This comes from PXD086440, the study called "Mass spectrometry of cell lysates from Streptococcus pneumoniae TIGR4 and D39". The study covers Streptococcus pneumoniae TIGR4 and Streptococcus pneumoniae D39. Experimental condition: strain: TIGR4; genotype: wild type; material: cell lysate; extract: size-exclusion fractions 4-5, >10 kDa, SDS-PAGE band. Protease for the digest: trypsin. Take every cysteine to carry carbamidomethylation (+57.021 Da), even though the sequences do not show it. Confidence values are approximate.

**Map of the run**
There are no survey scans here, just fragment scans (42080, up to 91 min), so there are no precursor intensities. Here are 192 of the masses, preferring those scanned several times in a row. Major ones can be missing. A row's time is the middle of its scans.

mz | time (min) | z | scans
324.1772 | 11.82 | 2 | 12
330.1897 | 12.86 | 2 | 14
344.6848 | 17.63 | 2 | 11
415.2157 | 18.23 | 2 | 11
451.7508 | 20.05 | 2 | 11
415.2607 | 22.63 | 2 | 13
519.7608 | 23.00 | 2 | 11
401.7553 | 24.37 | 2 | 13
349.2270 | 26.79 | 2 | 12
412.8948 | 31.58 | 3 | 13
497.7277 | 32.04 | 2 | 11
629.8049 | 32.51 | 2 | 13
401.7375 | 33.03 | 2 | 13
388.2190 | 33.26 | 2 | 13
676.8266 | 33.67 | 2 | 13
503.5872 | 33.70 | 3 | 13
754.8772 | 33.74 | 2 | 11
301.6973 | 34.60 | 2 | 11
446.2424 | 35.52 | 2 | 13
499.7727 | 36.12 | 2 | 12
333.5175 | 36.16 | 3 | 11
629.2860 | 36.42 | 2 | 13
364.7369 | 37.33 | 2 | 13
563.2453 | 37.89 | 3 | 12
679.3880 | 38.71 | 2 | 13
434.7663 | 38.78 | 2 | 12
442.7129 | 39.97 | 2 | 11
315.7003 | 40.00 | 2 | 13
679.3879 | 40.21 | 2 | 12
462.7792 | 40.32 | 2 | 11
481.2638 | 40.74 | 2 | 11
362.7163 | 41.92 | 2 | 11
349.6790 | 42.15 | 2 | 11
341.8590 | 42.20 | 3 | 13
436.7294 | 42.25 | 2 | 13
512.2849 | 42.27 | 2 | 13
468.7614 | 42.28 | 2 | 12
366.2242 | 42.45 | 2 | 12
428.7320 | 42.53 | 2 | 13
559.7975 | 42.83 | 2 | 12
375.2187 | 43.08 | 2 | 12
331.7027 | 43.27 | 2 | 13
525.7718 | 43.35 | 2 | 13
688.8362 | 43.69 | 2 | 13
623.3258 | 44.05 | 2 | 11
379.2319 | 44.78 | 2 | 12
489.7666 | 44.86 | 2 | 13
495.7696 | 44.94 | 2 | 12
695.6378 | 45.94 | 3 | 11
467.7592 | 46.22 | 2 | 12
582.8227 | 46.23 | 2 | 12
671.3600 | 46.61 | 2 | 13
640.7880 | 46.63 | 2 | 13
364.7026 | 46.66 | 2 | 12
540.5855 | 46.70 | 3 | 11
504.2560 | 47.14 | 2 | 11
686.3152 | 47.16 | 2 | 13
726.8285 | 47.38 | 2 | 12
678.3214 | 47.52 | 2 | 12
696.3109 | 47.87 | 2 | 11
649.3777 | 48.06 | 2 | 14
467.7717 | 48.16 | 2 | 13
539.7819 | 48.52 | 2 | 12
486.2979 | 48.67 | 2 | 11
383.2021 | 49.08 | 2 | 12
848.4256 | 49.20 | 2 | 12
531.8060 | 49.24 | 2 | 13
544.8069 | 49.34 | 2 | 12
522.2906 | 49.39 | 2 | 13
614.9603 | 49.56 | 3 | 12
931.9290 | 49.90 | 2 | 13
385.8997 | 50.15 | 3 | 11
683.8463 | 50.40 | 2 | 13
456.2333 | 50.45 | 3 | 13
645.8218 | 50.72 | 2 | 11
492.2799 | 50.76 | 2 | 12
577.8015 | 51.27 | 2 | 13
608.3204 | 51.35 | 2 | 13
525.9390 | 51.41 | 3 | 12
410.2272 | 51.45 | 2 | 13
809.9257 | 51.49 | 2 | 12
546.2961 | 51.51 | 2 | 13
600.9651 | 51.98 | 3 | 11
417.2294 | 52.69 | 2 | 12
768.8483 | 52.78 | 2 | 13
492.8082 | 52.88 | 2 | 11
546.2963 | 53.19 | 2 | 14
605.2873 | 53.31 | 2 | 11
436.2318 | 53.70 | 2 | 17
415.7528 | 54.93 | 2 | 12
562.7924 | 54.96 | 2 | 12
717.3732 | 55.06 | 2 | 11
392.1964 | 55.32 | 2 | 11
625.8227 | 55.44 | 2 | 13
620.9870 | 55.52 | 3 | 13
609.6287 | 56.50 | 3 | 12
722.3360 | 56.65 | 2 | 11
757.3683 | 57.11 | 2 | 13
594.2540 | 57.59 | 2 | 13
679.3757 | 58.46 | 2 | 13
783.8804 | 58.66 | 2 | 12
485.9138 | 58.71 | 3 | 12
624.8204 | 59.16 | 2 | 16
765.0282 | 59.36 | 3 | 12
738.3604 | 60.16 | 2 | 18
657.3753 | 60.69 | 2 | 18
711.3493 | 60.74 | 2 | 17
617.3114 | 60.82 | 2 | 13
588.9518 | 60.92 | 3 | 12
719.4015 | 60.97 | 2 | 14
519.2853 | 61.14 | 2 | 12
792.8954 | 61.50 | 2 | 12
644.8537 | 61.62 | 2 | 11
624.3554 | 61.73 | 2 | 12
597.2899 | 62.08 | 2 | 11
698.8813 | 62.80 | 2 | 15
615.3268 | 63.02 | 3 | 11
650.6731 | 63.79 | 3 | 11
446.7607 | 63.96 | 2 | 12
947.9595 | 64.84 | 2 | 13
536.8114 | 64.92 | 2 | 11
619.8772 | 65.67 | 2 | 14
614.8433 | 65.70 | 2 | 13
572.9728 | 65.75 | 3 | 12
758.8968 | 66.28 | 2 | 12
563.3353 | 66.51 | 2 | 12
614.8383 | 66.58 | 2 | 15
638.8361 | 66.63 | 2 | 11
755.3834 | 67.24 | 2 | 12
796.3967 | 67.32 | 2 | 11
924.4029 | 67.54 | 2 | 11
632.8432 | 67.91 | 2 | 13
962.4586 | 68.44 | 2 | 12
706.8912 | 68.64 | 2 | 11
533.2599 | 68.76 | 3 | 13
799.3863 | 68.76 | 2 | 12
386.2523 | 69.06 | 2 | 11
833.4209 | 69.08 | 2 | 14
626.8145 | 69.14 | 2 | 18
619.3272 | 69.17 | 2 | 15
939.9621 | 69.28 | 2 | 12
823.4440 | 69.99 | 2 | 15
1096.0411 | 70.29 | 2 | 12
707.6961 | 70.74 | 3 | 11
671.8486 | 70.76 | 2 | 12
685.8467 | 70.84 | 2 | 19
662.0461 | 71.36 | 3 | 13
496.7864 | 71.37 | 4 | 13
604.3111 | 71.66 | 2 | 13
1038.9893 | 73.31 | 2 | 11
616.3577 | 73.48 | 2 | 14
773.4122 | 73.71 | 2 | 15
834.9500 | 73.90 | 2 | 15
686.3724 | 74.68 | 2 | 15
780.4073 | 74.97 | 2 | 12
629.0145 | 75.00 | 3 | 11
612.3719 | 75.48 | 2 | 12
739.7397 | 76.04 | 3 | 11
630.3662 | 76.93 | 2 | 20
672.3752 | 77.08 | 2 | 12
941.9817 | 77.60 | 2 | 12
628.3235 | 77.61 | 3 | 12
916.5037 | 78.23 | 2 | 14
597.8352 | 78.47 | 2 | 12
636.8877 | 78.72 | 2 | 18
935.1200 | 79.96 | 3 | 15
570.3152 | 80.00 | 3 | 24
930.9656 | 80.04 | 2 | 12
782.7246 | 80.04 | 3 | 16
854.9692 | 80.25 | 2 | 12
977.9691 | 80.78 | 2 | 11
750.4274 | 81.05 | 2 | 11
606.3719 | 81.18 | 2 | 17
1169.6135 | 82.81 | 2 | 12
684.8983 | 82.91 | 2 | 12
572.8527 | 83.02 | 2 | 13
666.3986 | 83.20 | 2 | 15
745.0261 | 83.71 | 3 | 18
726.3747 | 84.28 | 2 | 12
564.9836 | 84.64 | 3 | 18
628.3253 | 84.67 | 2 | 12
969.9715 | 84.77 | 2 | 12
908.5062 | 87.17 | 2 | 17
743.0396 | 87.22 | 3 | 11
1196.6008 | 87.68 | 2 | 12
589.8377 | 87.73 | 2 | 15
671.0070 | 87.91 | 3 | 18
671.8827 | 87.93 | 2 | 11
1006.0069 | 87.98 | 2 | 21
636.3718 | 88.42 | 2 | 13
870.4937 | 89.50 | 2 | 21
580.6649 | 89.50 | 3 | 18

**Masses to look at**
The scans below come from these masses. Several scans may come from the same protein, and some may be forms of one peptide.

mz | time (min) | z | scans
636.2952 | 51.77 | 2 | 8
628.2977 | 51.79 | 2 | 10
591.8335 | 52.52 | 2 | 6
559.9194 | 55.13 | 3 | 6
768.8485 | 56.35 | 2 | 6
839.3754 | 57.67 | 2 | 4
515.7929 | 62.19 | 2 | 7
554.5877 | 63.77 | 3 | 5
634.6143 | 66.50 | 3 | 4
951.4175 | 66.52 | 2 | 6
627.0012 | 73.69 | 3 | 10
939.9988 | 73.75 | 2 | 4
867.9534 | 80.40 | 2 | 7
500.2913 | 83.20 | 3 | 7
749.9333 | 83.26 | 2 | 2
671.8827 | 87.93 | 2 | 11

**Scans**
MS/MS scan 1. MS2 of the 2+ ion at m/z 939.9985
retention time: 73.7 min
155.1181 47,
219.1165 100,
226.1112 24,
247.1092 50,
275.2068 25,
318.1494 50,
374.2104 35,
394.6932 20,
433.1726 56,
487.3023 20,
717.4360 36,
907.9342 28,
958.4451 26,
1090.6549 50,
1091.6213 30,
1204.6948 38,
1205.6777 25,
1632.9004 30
Possible sequences:
* M[+15.9949]VADLENPYILITDKK, 90%
Protein: Chaperonin GroEL (groEL, Q04IQ3)
Fragment matches: 219.12 is a2, 433.17 is b4, 247.11 is b2, 1090.65 is y9, 318.15 is b3, 1204.69 is y10, 374.21 is internal-PYI, 1632.90 is y14, 275.21 is y2

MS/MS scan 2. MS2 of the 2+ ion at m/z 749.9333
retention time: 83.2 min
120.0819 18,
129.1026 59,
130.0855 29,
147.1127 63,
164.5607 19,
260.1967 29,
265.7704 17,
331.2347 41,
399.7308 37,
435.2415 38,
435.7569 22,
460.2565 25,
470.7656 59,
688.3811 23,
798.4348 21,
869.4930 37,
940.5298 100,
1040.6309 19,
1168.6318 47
Possible sequences:
* RGIETAVAAAVEALK, 90%
Protein: Chaperonin GroEL (groEL, Q04IQ3)
Fragment matches: 940.53 is b10, 147.11 is y1, 129.10 is y1-H2O, 470.77 is b10++, 1168.63 is b12, 331.23 is y3, 435.24 is b9++, 869.49 is b9, 399.73 is b8++, 130.09 is y1-NH3, 260.20 is y2, 798.43 is b8

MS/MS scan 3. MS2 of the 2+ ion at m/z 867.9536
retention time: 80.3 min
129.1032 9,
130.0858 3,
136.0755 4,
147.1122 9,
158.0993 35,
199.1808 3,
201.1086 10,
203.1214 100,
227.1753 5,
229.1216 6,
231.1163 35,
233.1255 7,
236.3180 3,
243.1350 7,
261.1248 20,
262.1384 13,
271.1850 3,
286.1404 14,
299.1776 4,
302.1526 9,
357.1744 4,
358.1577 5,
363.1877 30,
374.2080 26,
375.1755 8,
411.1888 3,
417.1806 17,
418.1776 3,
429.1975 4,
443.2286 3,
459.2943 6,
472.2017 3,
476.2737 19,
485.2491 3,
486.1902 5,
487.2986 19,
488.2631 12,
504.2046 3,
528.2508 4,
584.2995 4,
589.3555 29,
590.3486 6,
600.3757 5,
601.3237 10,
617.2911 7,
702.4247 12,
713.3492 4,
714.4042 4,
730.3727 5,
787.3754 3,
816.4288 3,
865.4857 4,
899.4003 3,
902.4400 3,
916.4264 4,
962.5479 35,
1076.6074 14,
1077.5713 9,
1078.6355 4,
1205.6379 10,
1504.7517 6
Possible sequences:
* MVADLENPYILITDK, 99%
Protein: Chaperonin GroEL (groEL, Q04IQ3)
Fragment matches: 203.12 is a2, 231.12 is b2, 962.55 is y8, 363.19 is y3, 589.36 is y5, 374.21 is internal-PYI, 261.12 is internal-PY, 476.27 is y4, 417.18 is b4, 286.14 is internal-VAD, 1076.61 is y9, 262.14 is y2, 1205.64 is y10, 129.10 is y1-H2O, 147.11 is y1, 302.15 is b3, 243.14 is internal-LE, 358.16 is internal-DLE, 600.38 is internal-PYILI, 227.18 is internal-IL, 136.08 is Y immonium, 429.20 is internal-ADLE, 357.17 is internal-LEN, 130.09 is y1-NH3, 472.20 is internal-DLEN, 504.20 is internal-ENPY, 199.18 is internal-IL-CO

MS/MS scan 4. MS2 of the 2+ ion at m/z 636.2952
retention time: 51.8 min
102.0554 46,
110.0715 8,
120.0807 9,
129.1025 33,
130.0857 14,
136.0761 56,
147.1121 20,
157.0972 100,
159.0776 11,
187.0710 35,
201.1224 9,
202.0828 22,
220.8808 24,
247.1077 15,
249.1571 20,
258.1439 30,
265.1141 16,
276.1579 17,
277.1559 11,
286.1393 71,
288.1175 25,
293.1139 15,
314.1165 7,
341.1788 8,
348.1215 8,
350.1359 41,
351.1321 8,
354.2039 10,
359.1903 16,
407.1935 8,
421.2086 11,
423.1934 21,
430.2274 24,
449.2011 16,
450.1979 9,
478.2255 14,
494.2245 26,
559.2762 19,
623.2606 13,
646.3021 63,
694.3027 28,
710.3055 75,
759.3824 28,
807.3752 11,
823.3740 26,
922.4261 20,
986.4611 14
Possible sequences:
* VGEYISEAM[+15.9949]EK, 99%
Protein: Chaperonin GroEL (groEL, Q04IQ3)
Fragment matches: 157.10 is b2, 710.31 is y6, 286.14 is b3, 646.30 is y6-CH4SO, 136.08 is Y immonium, 102.06 is E immonium, 350.14 is internal-GEY, 187.07 is internal-GE, 129.10 is a2, 258.14 is a3, 759.38 is y7-CH4SO, 823.37 is y7, 494.22 is y4, 288.12 is internal-SEA, 430.23 is y4-CH4SO, 423.19 is y3, 147.11 is y1, 249.16 is internal-YI-CO, 276.16 is y2, 449.20 is b4, 359.19 is y3-CH4SO, 293.11 is internal-EY, 986.46 is y8, 130.09 is y1-NH3, 623.26 is y5, 159.08 is internal-GE-CO, 421.21 is a4, 277.16 is internal-YI, 201.12 is internal-IS, 348.12 is internal-EAM[+15.9949]

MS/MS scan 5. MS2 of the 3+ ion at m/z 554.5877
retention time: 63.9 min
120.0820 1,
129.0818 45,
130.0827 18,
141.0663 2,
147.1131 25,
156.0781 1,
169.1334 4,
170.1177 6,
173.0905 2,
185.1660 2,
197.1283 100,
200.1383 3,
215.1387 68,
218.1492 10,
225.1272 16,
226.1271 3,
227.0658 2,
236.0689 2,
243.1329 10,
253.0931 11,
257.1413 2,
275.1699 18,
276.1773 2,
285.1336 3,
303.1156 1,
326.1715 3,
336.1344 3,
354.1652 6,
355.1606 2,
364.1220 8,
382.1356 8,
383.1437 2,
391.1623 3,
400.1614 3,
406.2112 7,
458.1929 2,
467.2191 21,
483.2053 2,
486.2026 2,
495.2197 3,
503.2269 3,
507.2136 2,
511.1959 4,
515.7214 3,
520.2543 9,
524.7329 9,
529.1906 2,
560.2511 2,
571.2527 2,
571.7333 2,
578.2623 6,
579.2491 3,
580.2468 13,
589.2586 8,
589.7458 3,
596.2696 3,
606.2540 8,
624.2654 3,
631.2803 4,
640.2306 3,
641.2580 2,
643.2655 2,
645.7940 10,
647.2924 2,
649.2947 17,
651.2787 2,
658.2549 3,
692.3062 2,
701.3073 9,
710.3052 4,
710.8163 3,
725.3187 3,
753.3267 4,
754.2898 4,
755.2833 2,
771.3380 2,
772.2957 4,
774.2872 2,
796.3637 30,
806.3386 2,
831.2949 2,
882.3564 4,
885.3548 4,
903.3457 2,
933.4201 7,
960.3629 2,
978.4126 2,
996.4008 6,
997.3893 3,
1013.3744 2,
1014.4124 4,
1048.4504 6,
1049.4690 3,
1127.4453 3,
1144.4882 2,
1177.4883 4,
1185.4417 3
Possible sequences:
* EIELEDHFENMGAK, 99%
Protein: Chaperonin GroEL (groEL, Q04IQ3)
Fragment matches: 215.14 is a2, 796.36 is y7, 147.11 is y1, 467.22 is y8++, 275.17 is y3, 649.29 is y6, 225.13 is b2-H2O, 580.25 is y10-H2O++, 253.09 is internal-DH, 645.79 is y11++, 243.13 is b2, 218.15 is y2, 520.25 is y5, 524.73 is y9++, 701.31 is y12-H2O++, 364.12 is internal-EDH-H2O, 382.14 is internal-EDH, 589.26 is y10++, 406.21 is y4, 933.42 is y8, 354.17 is b3-H2O, 1048.45 is y9, 631.28 is y6-H2O, 710.31 is y12++, 1177.49 is y10, 391.16 is internal-FEN, 400.16 is internal-DHF, 503.23 is y5-NH3, 515.72 is y9-H2O++, 495.22 is internal-LEDH, 285.13 is internal-HF, 200.14 is y2-H2O, 257.14 is internal-HF-CO, 120.08 is F immonium

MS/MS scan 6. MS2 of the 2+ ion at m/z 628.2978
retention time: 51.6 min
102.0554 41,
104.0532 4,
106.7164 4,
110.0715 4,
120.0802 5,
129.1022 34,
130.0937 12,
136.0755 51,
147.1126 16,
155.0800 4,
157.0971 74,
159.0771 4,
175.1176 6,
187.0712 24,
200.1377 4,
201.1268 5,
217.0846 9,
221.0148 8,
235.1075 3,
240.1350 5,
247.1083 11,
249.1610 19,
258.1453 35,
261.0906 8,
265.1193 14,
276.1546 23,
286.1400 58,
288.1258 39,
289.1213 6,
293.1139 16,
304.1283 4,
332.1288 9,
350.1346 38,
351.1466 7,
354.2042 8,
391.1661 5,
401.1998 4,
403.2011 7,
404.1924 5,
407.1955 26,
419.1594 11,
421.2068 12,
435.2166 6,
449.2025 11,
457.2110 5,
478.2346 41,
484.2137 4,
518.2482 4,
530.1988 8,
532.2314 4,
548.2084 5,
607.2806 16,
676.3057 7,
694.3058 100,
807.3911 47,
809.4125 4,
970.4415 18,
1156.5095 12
Relative to scan 4, this peptide measures about 15.99 Da lighter. Recurring here: scan 4's b2, b3, b4, y1 and y2. Shifted by that mass: scan 4's y3 to 407.20, y4 to 478.23, y5 to 607.28, y6 to 694.31, y7 to 807.39.
Possible sequences:
* VGEYISEAMEK, 99%
Protein: Chaperonin GroEL (groEL, Q04IQ3)
Fragment matches: 694.31 is y6, 157.10 is b2, 286.14 is b3, 136.08 is Y immonium, 807.39 is y7, 478.23 is y4, 102.06 is E immonium, 350.13 is internal-GEY, 258.15 is a3, 129.10 is a2, 407.20 is y3, 187.07 is internal-GE, 276.15 is y2, 147.11 is y1, 607.28 is y5, 293.11 is internal-EY, 265.12 is internal-EY-CO, 1156.51 is y10, 421.21 is a4, 449.20 is b4, 419.16 is internal-SEAM, 332.13 is internal-EAM, 261.09 is internal-ME, 104.05 is M immonium, 159.08 is internal-GE-CO, 401.20 is internal-ISEA

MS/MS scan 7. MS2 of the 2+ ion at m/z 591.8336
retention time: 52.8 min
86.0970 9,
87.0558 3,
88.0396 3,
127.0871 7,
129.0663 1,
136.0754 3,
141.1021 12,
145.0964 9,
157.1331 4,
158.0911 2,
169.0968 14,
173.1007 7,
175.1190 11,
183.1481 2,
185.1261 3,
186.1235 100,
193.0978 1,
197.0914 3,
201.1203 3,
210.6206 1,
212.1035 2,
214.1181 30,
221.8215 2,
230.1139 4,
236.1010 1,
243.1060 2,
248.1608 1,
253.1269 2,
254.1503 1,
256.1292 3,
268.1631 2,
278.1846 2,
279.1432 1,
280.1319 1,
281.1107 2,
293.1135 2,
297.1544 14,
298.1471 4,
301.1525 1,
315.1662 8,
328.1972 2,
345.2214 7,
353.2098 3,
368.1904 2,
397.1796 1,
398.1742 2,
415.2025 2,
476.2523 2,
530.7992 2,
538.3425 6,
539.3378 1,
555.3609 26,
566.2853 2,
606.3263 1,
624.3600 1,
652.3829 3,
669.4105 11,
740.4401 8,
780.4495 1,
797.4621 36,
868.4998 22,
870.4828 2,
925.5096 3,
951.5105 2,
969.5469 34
Possible sequences:
* NVTAGANPIGIR, 99%
Protein: Chaperonin GroEL (groEL, Q04IQ3)
Fragment matches: 186.12 is a2, 797.46 is y8, 969.55 is y10, 214.12 is b2, 555.36 is y5, 868.50 is y9, 297.15 is b3-H2O, 669.41 is y6, 175.12 is y1, 86.10 is L/I immonium, 315.17 is b3, 740.44 is y7, 345.22 is y3, 230.11 is internal-TAG, 87.06 is a1, 197.09 is b2-NH3, 652.38 is y6-NH3, 368.19 is b4-H2O, 158.09 is y1-NH3, 268.16 is internal-PIG, 328.20 is y3-NH3, 212.10 is internal-NP, 129.07 is internal-AG, 301.15 is internal-TAGA

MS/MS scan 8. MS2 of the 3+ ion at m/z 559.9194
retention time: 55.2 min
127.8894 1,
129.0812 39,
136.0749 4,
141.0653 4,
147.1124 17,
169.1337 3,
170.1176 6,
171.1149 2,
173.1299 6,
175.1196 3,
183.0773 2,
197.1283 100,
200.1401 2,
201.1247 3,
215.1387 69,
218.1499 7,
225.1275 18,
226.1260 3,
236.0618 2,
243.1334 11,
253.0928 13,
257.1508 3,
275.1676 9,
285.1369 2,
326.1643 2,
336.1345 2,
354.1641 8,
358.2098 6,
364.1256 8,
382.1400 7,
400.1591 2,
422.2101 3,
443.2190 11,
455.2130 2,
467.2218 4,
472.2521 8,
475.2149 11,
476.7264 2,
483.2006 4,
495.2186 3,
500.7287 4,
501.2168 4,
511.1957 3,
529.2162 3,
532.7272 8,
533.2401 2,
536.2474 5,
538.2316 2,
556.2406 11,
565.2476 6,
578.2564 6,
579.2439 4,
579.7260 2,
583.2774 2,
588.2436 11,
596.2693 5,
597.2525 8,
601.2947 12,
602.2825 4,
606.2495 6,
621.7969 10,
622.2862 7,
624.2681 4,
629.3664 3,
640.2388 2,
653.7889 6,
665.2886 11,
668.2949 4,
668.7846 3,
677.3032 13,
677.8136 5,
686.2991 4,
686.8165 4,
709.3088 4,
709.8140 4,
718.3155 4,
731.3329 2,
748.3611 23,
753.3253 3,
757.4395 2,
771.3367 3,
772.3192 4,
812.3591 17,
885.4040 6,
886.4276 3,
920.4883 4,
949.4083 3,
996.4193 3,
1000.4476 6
Relative to scan 5, this peptide measures about 16.00 Da heavier. The peaks in common include that scan's b2, y1, y2 and y3. Moved by the same mass: scan 5's y4 to 422.21, y5 to 536.25, y6 to 665.29, y7 to 812.36, y8 to 949.41.
Possible sequences:
* EIELEDHFENM[+15.9949]GAK, 99%
Protein: Chaperonin GroEL (groEL, Q04IQ3)
Fragment matches: 215.14 is a2, 748.36 is y7-CH4SO, 225.13 is b2-H2O, 147.11 is y1, 812.36 is y7, 601.29 is y6-CH4SO, 243.13 is b2, 475.21 is y8++, 665.29 is y6, 588.24 is y10-H2O++, 275.17 is y3, 354.16 is b3-H2O, 472.25 is y5-CH4SO, 532.73 is y9++, 597.25 is y10++, 218.15 is y2, 358.21 is y4-CH4SO, 653.79 is y11++, 565.25 is y10-CH4SO++, 1000.45 is y9-CH4SO, 536.25 is y5, 709.81 is y12-H2O++ iso1, 500.73 is y9-CH4SO++, 709.31 is y12-H2O++, 718.32 is y12++, 422.21 is y4, 495.22 is internal-LEDH, 949.41 is y8, 201.12 is y2-NH3, 200.14 is y2-H2O, 400.16 is internal-DHF

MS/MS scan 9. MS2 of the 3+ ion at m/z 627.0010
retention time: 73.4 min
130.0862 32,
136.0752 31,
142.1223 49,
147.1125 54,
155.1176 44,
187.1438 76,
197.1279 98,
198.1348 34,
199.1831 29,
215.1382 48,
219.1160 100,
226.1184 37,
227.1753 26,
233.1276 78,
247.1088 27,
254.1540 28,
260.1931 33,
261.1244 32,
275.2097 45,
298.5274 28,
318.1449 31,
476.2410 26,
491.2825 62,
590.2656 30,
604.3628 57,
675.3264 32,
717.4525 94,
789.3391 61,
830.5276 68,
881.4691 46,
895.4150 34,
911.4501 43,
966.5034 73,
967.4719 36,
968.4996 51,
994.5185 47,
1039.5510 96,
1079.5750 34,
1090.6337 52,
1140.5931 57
The same neutral mass as scan 1, at another charge and at about the same time. Recurring here: scan 1's b2, b3, y2 and y9.
Possible sequences:
* M[+15.9949]VADLENPYILITDKK, 99%
Protein: Chaperonin GroEL (groEL, Q04IQ3)
Fragment matches: 219.12 is a2, 717.45 is y6, 830.53 is y7, 491.28 is y4, 789.34 is b7, 604.36 is y5, 147.11 is y1, 1090.63 is y9, 275.21 is y2, 130.09 is y1-NH3, 136.08 is Y immonium, 318.14 is b3, 247.11 is b2

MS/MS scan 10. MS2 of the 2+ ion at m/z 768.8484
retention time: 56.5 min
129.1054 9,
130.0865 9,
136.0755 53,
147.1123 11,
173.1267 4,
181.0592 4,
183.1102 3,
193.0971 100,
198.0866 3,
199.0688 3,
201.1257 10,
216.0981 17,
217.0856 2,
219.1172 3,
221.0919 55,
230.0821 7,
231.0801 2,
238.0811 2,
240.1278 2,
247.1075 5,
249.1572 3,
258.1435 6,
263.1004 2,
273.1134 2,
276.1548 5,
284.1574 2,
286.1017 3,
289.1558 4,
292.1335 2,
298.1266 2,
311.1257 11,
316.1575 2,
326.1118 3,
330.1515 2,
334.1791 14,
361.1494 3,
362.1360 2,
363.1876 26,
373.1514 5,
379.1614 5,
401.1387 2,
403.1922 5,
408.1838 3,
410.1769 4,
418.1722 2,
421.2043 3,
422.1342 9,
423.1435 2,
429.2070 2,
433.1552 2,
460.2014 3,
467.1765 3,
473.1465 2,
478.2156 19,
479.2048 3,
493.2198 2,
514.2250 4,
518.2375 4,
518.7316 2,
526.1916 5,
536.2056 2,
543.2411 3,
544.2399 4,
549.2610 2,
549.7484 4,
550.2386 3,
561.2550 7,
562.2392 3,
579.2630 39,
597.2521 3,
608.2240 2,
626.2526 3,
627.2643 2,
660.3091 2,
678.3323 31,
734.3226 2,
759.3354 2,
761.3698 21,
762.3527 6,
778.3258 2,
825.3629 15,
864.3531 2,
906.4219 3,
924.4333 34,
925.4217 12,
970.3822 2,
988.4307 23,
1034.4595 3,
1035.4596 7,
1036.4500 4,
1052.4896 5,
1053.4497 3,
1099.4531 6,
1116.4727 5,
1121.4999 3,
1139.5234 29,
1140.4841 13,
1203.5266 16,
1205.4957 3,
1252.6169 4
Possible sequences:
* GYLSQYM[+15.9949]VTDSEK, 99%
Protein: Chaperonin GroEL (groEL, Q04IQ3)
Fragment matches: 193.10 is a2, 221.09 is b2, 136.08 is Y immonium, 579.26 is y5, 924.43 is y8-CH4SO, 678.33 is y6, 1139.52 is y10-CH4SO, 363.19 is y3, 988.43 is y8, 761.37 is y7-CH4SO, 478.22 is y4, 216.10 is internal-SQ, 1203.53 is y10, 825.36 is y7, 334.18 is b3, 147.11 is y1, 130.09 is y1-NH3, 561.26 is y5-H2O, 1099.45 is y9-NH3, 258.14 is y2-H2O, 1116.47 is y9, 379.16 is internal-SQY, 1052.49 is y9-CH4SO, 403.19 is b4-H2O, 276.15 is y2, 549.75 is y9-H2O++, 410.18 is internal-YM[+15.9949]V, 421.20 is b4, 550.24 is y9-NH3++, 460.20 is y4-H2O, 562.24 is y5-NH3, 361.15 is internal-SQY-H2O, 198.09 is internal-SQ-H2O, 660.31 is y6-H2O, 549.26 is b5, 433.16 is internal-TDSE

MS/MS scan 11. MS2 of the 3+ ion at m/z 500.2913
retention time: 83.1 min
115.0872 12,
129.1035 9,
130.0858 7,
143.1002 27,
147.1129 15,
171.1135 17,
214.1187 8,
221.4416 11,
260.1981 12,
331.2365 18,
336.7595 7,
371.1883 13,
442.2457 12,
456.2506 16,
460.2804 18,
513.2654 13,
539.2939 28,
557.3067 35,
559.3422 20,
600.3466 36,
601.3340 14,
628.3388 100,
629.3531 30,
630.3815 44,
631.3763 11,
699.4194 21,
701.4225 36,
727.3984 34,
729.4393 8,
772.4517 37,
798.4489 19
Same neutral mass as scan 2, in a different charge state and at about the same time. The peaks in common include that scan's b8, y1, y2 and y3.
Possible sequences:
* RGIETAVAAAVEALK, 99%
Protein: Chaperonin GroEL (groEL, Q04IQ3)
Fragment matches: 628.34 is b6, 630.38 is y6, 772.45 is y8, 600.35 is a6, 701.42 is y7, 557.31 is b5, 727.40 is b7, 539.29 is b5-H2O, 699.42 is a7, 559.34 is y5, 798.45 is b8, 331.24 is y3, 460.28 is y4, 171.11 is internal-GI, 456.25 is b4, 147.11 is y1, 260.20 is y2, 129.10 is y1-H2O, 214.12 is internal-AAA, 130.09 is y1-NH3

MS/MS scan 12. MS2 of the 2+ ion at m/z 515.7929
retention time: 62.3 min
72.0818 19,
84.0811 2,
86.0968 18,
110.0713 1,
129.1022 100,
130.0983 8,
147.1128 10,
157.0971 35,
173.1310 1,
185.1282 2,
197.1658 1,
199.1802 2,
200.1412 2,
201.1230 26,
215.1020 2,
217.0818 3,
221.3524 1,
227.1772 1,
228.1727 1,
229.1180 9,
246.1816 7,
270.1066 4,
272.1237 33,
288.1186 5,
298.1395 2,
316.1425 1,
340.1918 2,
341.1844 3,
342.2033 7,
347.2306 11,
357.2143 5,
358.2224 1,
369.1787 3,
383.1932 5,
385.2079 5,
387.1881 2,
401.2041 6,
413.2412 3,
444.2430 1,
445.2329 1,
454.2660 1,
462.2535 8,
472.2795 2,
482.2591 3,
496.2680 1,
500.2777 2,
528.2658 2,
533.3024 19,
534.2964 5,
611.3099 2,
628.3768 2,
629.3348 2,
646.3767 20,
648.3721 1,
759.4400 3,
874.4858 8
Possible sequences:
* GVDILADTVK, 99%
Protein: Chaperonin GroEL (groEL, Q04IQ3)
Fragment matches: 129.10 is a2, 157.10 is b2, 272.12 is b3, 201.12 is internal-TV, 646.38 is y6, 72.08 is V immonium, 86.10 is L/I immonium, 347.23 is y3, 147.11 is y1, 229.12 is internal-DI, 462.25 is y4, 874.49 is y8, 246.18 is y2, 342.20 is internal-DIL, 401.20 is internal-LADT, 288.12 is internal-ADT, 357.21 is a4, 385.21 is b4, 270.11 is internal-ADT-H2O, 413.24 is internal-DILA, 217.08 is internal-DT, 84.08 is K-NH3 immonium, 387.19 is internal-ADTV, 185.13 is internal-LA, 199.18 is internal-IL-CO, 215.10 is internal-VD, 227.18 is internal-IL, 444.24 is y4-H2O, 228.17 is y2-H2O, 445.23 is y4-NH3

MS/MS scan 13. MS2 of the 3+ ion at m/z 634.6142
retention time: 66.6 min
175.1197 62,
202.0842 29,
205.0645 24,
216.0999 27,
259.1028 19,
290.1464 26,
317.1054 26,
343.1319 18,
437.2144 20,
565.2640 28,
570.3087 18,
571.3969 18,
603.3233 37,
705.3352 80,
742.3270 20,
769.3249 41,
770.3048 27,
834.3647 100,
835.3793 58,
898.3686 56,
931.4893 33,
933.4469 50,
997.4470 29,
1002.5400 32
Possible sequences:
* GM[+15.9949]ETELEVVEGM[+15.9949]QFDR, 99%
Protein: Chaperonin GroEL (groEL, Q04IQ3)
Fragment matches: 705.34 is y6-CH4SO, 175.12 is y1, 898.37 is y7, 933.45 is y8-CH4SO, 769.32 is y6, 997.45 is y8, 565.26 is y4, 290.15 is y2, 205.06 is b2, 742.33 is b7-CH4SO, 437.21 is y3

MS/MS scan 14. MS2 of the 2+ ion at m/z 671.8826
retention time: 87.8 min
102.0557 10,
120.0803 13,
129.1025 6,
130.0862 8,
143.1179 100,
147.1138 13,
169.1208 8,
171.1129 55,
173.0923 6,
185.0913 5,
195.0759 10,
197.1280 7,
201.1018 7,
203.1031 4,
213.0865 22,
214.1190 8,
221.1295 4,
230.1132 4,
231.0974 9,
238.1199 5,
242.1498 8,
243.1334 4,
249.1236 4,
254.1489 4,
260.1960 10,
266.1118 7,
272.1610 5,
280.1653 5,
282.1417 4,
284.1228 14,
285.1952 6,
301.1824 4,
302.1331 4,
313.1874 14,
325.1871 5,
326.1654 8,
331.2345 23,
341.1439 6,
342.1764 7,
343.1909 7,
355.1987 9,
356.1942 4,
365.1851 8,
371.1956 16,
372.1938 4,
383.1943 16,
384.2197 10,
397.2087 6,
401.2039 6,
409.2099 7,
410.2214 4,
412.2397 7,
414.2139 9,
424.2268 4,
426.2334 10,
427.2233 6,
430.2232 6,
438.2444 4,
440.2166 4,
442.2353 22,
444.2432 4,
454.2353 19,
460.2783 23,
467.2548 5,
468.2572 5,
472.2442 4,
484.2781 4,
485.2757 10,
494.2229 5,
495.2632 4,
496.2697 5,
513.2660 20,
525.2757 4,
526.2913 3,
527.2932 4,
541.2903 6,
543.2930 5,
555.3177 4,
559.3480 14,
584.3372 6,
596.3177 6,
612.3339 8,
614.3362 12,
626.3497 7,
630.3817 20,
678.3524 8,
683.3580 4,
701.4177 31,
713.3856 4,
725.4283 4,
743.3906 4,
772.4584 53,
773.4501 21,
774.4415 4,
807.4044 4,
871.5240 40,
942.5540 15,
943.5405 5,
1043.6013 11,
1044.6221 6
Relative to scan 2, this peptide measures about 156.10 Da lighter. Recurring here: that scan's y1, y2 and y3. Shifted by that mass: scan 2's b9 to 713.39 (b8 here).
Possible sequences:
* GIETAVAAAVEALK, 99%
Protein: Chaperonin GroEL (groEL, Q04IQ3)
Fragment matches: 143.12 is a2, 171.11 is b2, 772.46 is y8, 871.52 is y9, 701.42 is y7, 460.28 is y4, 331.23 is y3, 213.09 is internal-ET-H2O, 630.38 is y6, 454.24 is b5-H2O, 383.19 is b4-H2O, 371.20 is internal-AAVE, 942.55 is y10, 313.19 is internal-AVAA, 284.12 is internal-ETA-H2O, 559.35 is y5, 147.11 is y1, 1043.60 is y11, 260.20 is y2, 102.06 is E immonium, 231.10 is internal-ET, 214.12 is internal-AAA, 242.15 is internal-AVA, 130.09 is y1-NH3, 401.20 is b4, 173.09 is internal-TA, 129.10 is y1-H2O, 272.16 is a3, 302.13 is internal-ETA, 472.24 is b5, 243.13 is internal-IE, 713.39 is b8, 203.10 is internal-ET-CO, 282.14 is b3-H2O, 444.24 is a5

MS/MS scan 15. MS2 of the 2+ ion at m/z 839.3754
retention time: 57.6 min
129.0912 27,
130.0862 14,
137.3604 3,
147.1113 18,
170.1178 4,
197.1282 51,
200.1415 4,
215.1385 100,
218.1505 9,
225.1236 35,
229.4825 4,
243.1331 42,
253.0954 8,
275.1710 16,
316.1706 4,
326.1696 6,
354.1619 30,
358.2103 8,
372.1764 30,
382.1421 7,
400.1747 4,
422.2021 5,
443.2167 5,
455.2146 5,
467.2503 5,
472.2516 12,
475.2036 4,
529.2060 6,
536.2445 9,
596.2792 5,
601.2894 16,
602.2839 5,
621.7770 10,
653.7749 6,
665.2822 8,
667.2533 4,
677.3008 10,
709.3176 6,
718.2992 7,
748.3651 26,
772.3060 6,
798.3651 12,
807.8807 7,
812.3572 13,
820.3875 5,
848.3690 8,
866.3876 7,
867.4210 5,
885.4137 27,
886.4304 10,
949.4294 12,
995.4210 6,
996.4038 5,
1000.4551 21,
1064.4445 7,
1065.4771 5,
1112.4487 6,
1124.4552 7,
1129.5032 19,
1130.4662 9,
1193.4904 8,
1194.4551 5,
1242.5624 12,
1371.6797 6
The same neutral mass as scan 8, at another charge, but 2 min later. The peaks in common include scan 8's y2, y3, y4, y5, y6, y7, y8 and y12++.
Possible sequences:
* EIELEDHFENM[+15.9949]GAK, 99%
Protein: Chaperonin GroEL (groEL, Q04IQ3)
Fragment matches: 215.14 is a2, 243.13 is b2, 225.12 is b2-H2O, 372.18 is b3, 354.16 is b3-H2O, 885.41 is y8-CH4SO, 748.37 is y7-CH4SO, 147.11 is y1, 601.29 is y6-CH4SO, 275.17 is y3, 130.09 is y1-NH3, 812.36 is y7, 472.25 is y5-CH4SO, 949.43 is y8, 218.15 is y2, 536.24 is y5, 1193.49 is y10, 848.37 is b7-H2O, 358.21 is y4-CH4SO, 665.28 is y6, 1064.44 is y9, 866.39 is b7, 718.30 is y12++, 529.21 is internal-EDHF, 709.32 is y12-H2O++, 422.20 is y4, 467.25 is b4-H2O

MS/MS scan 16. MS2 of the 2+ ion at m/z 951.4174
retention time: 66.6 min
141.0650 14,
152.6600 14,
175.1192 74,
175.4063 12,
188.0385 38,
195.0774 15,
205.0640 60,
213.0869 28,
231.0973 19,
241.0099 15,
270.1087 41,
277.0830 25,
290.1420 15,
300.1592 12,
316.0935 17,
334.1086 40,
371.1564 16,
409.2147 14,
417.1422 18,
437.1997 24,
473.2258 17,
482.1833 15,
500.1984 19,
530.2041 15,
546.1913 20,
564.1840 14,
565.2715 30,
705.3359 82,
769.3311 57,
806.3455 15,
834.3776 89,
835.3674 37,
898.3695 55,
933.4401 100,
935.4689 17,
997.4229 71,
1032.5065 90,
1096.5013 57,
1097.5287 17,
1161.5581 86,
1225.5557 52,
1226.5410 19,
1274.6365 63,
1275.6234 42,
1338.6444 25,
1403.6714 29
The same neutral mass as scan 13, in a different charge state and at about the same time. Recurring here: scan 13's b2, y1, y2, y4, y6 and y7.
Possible sequences:
* GM[+15.9949]ETELEVVEGM[+15.9949]QFDR, 99%
Protein: Chaperonin GroEL (groEL, Q04IQ3)
Fragment matches: 933.44 is y8-CH4SO, 1032.51 is y9-CH4SO, 834.38 is y7-CH4SO, 1161.56 is y10-CH4SO, 705.34 is y6-CH4SO, 175.12 is y1, 997.42 is y8, 1274.64 is y11-CH4SO, 205.06 is b2, 769.33 is y6, 1096.50 is y9, 898.37 is y7, 1225.56 is y10, 270.11 is b3-CH4SO, 334.11 is b3, 565.27 is y4, 1403.67 is y12-CH4SO, 1338.64 is y11, 546.19 is b5-H2O, 500.20 is b5-CH4SO, 417.14 is b4-H2O, 316.09 is b3-H2O, 473.23 is internal-ETEL, 371.16 is b4-CH4SO, 290.14 is y2, 141.07 is b2-CH4SO

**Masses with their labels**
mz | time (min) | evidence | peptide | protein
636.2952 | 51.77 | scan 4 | VGEYISEAM[+15.9949]EK | groEL
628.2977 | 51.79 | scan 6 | VGEYISEAMEK | groEL
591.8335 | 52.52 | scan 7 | NVTAGANPIGIR | groEL
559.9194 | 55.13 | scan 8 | EIELEDHFENM[+15.9949]GAK | groEL
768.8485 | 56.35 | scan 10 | GYLSQYM[+15.9949]VTDSEK | groEL
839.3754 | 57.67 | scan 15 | EIELEDHFENM[+15.9949]GAK | groEL
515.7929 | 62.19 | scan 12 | GVDILADTVK | groEL
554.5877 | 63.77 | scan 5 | EIELEDHFENMGAK | groEL
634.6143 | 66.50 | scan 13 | GM[+15.9949]ETELEVVEGM[+15.9949]QFDR | groEL
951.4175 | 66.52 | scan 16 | GM[+15.9949]ETELEVVEGM[+15.9949]QFDR | groEL
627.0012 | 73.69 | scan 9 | M[+15.9949]VADLENPYILITDKK | groEL
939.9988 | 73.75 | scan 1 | M[+15.9949]VADLENPYILITDKK | groEL
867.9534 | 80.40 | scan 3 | MVADLENPYILITDK | groEL
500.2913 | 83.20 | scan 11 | RGIETAVAAAVEALK | groEL
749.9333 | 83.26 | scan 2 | RGIETAVAAAVEALK | groEL
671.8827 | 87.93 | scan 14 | GIETAVAAAVEALK | groEL

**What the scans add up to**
- Scans 1, 2, 3, 4, 5, 6, 7, 8, 9, 10, 11, 12, 13, 14, 15 and 16: 10 peptides of Chaperonin GroEL (groEL, Q04IQ3). These scans cover residues 18-27, 58-71, 105-131, 156-166 and 180-224 of its 540 residues.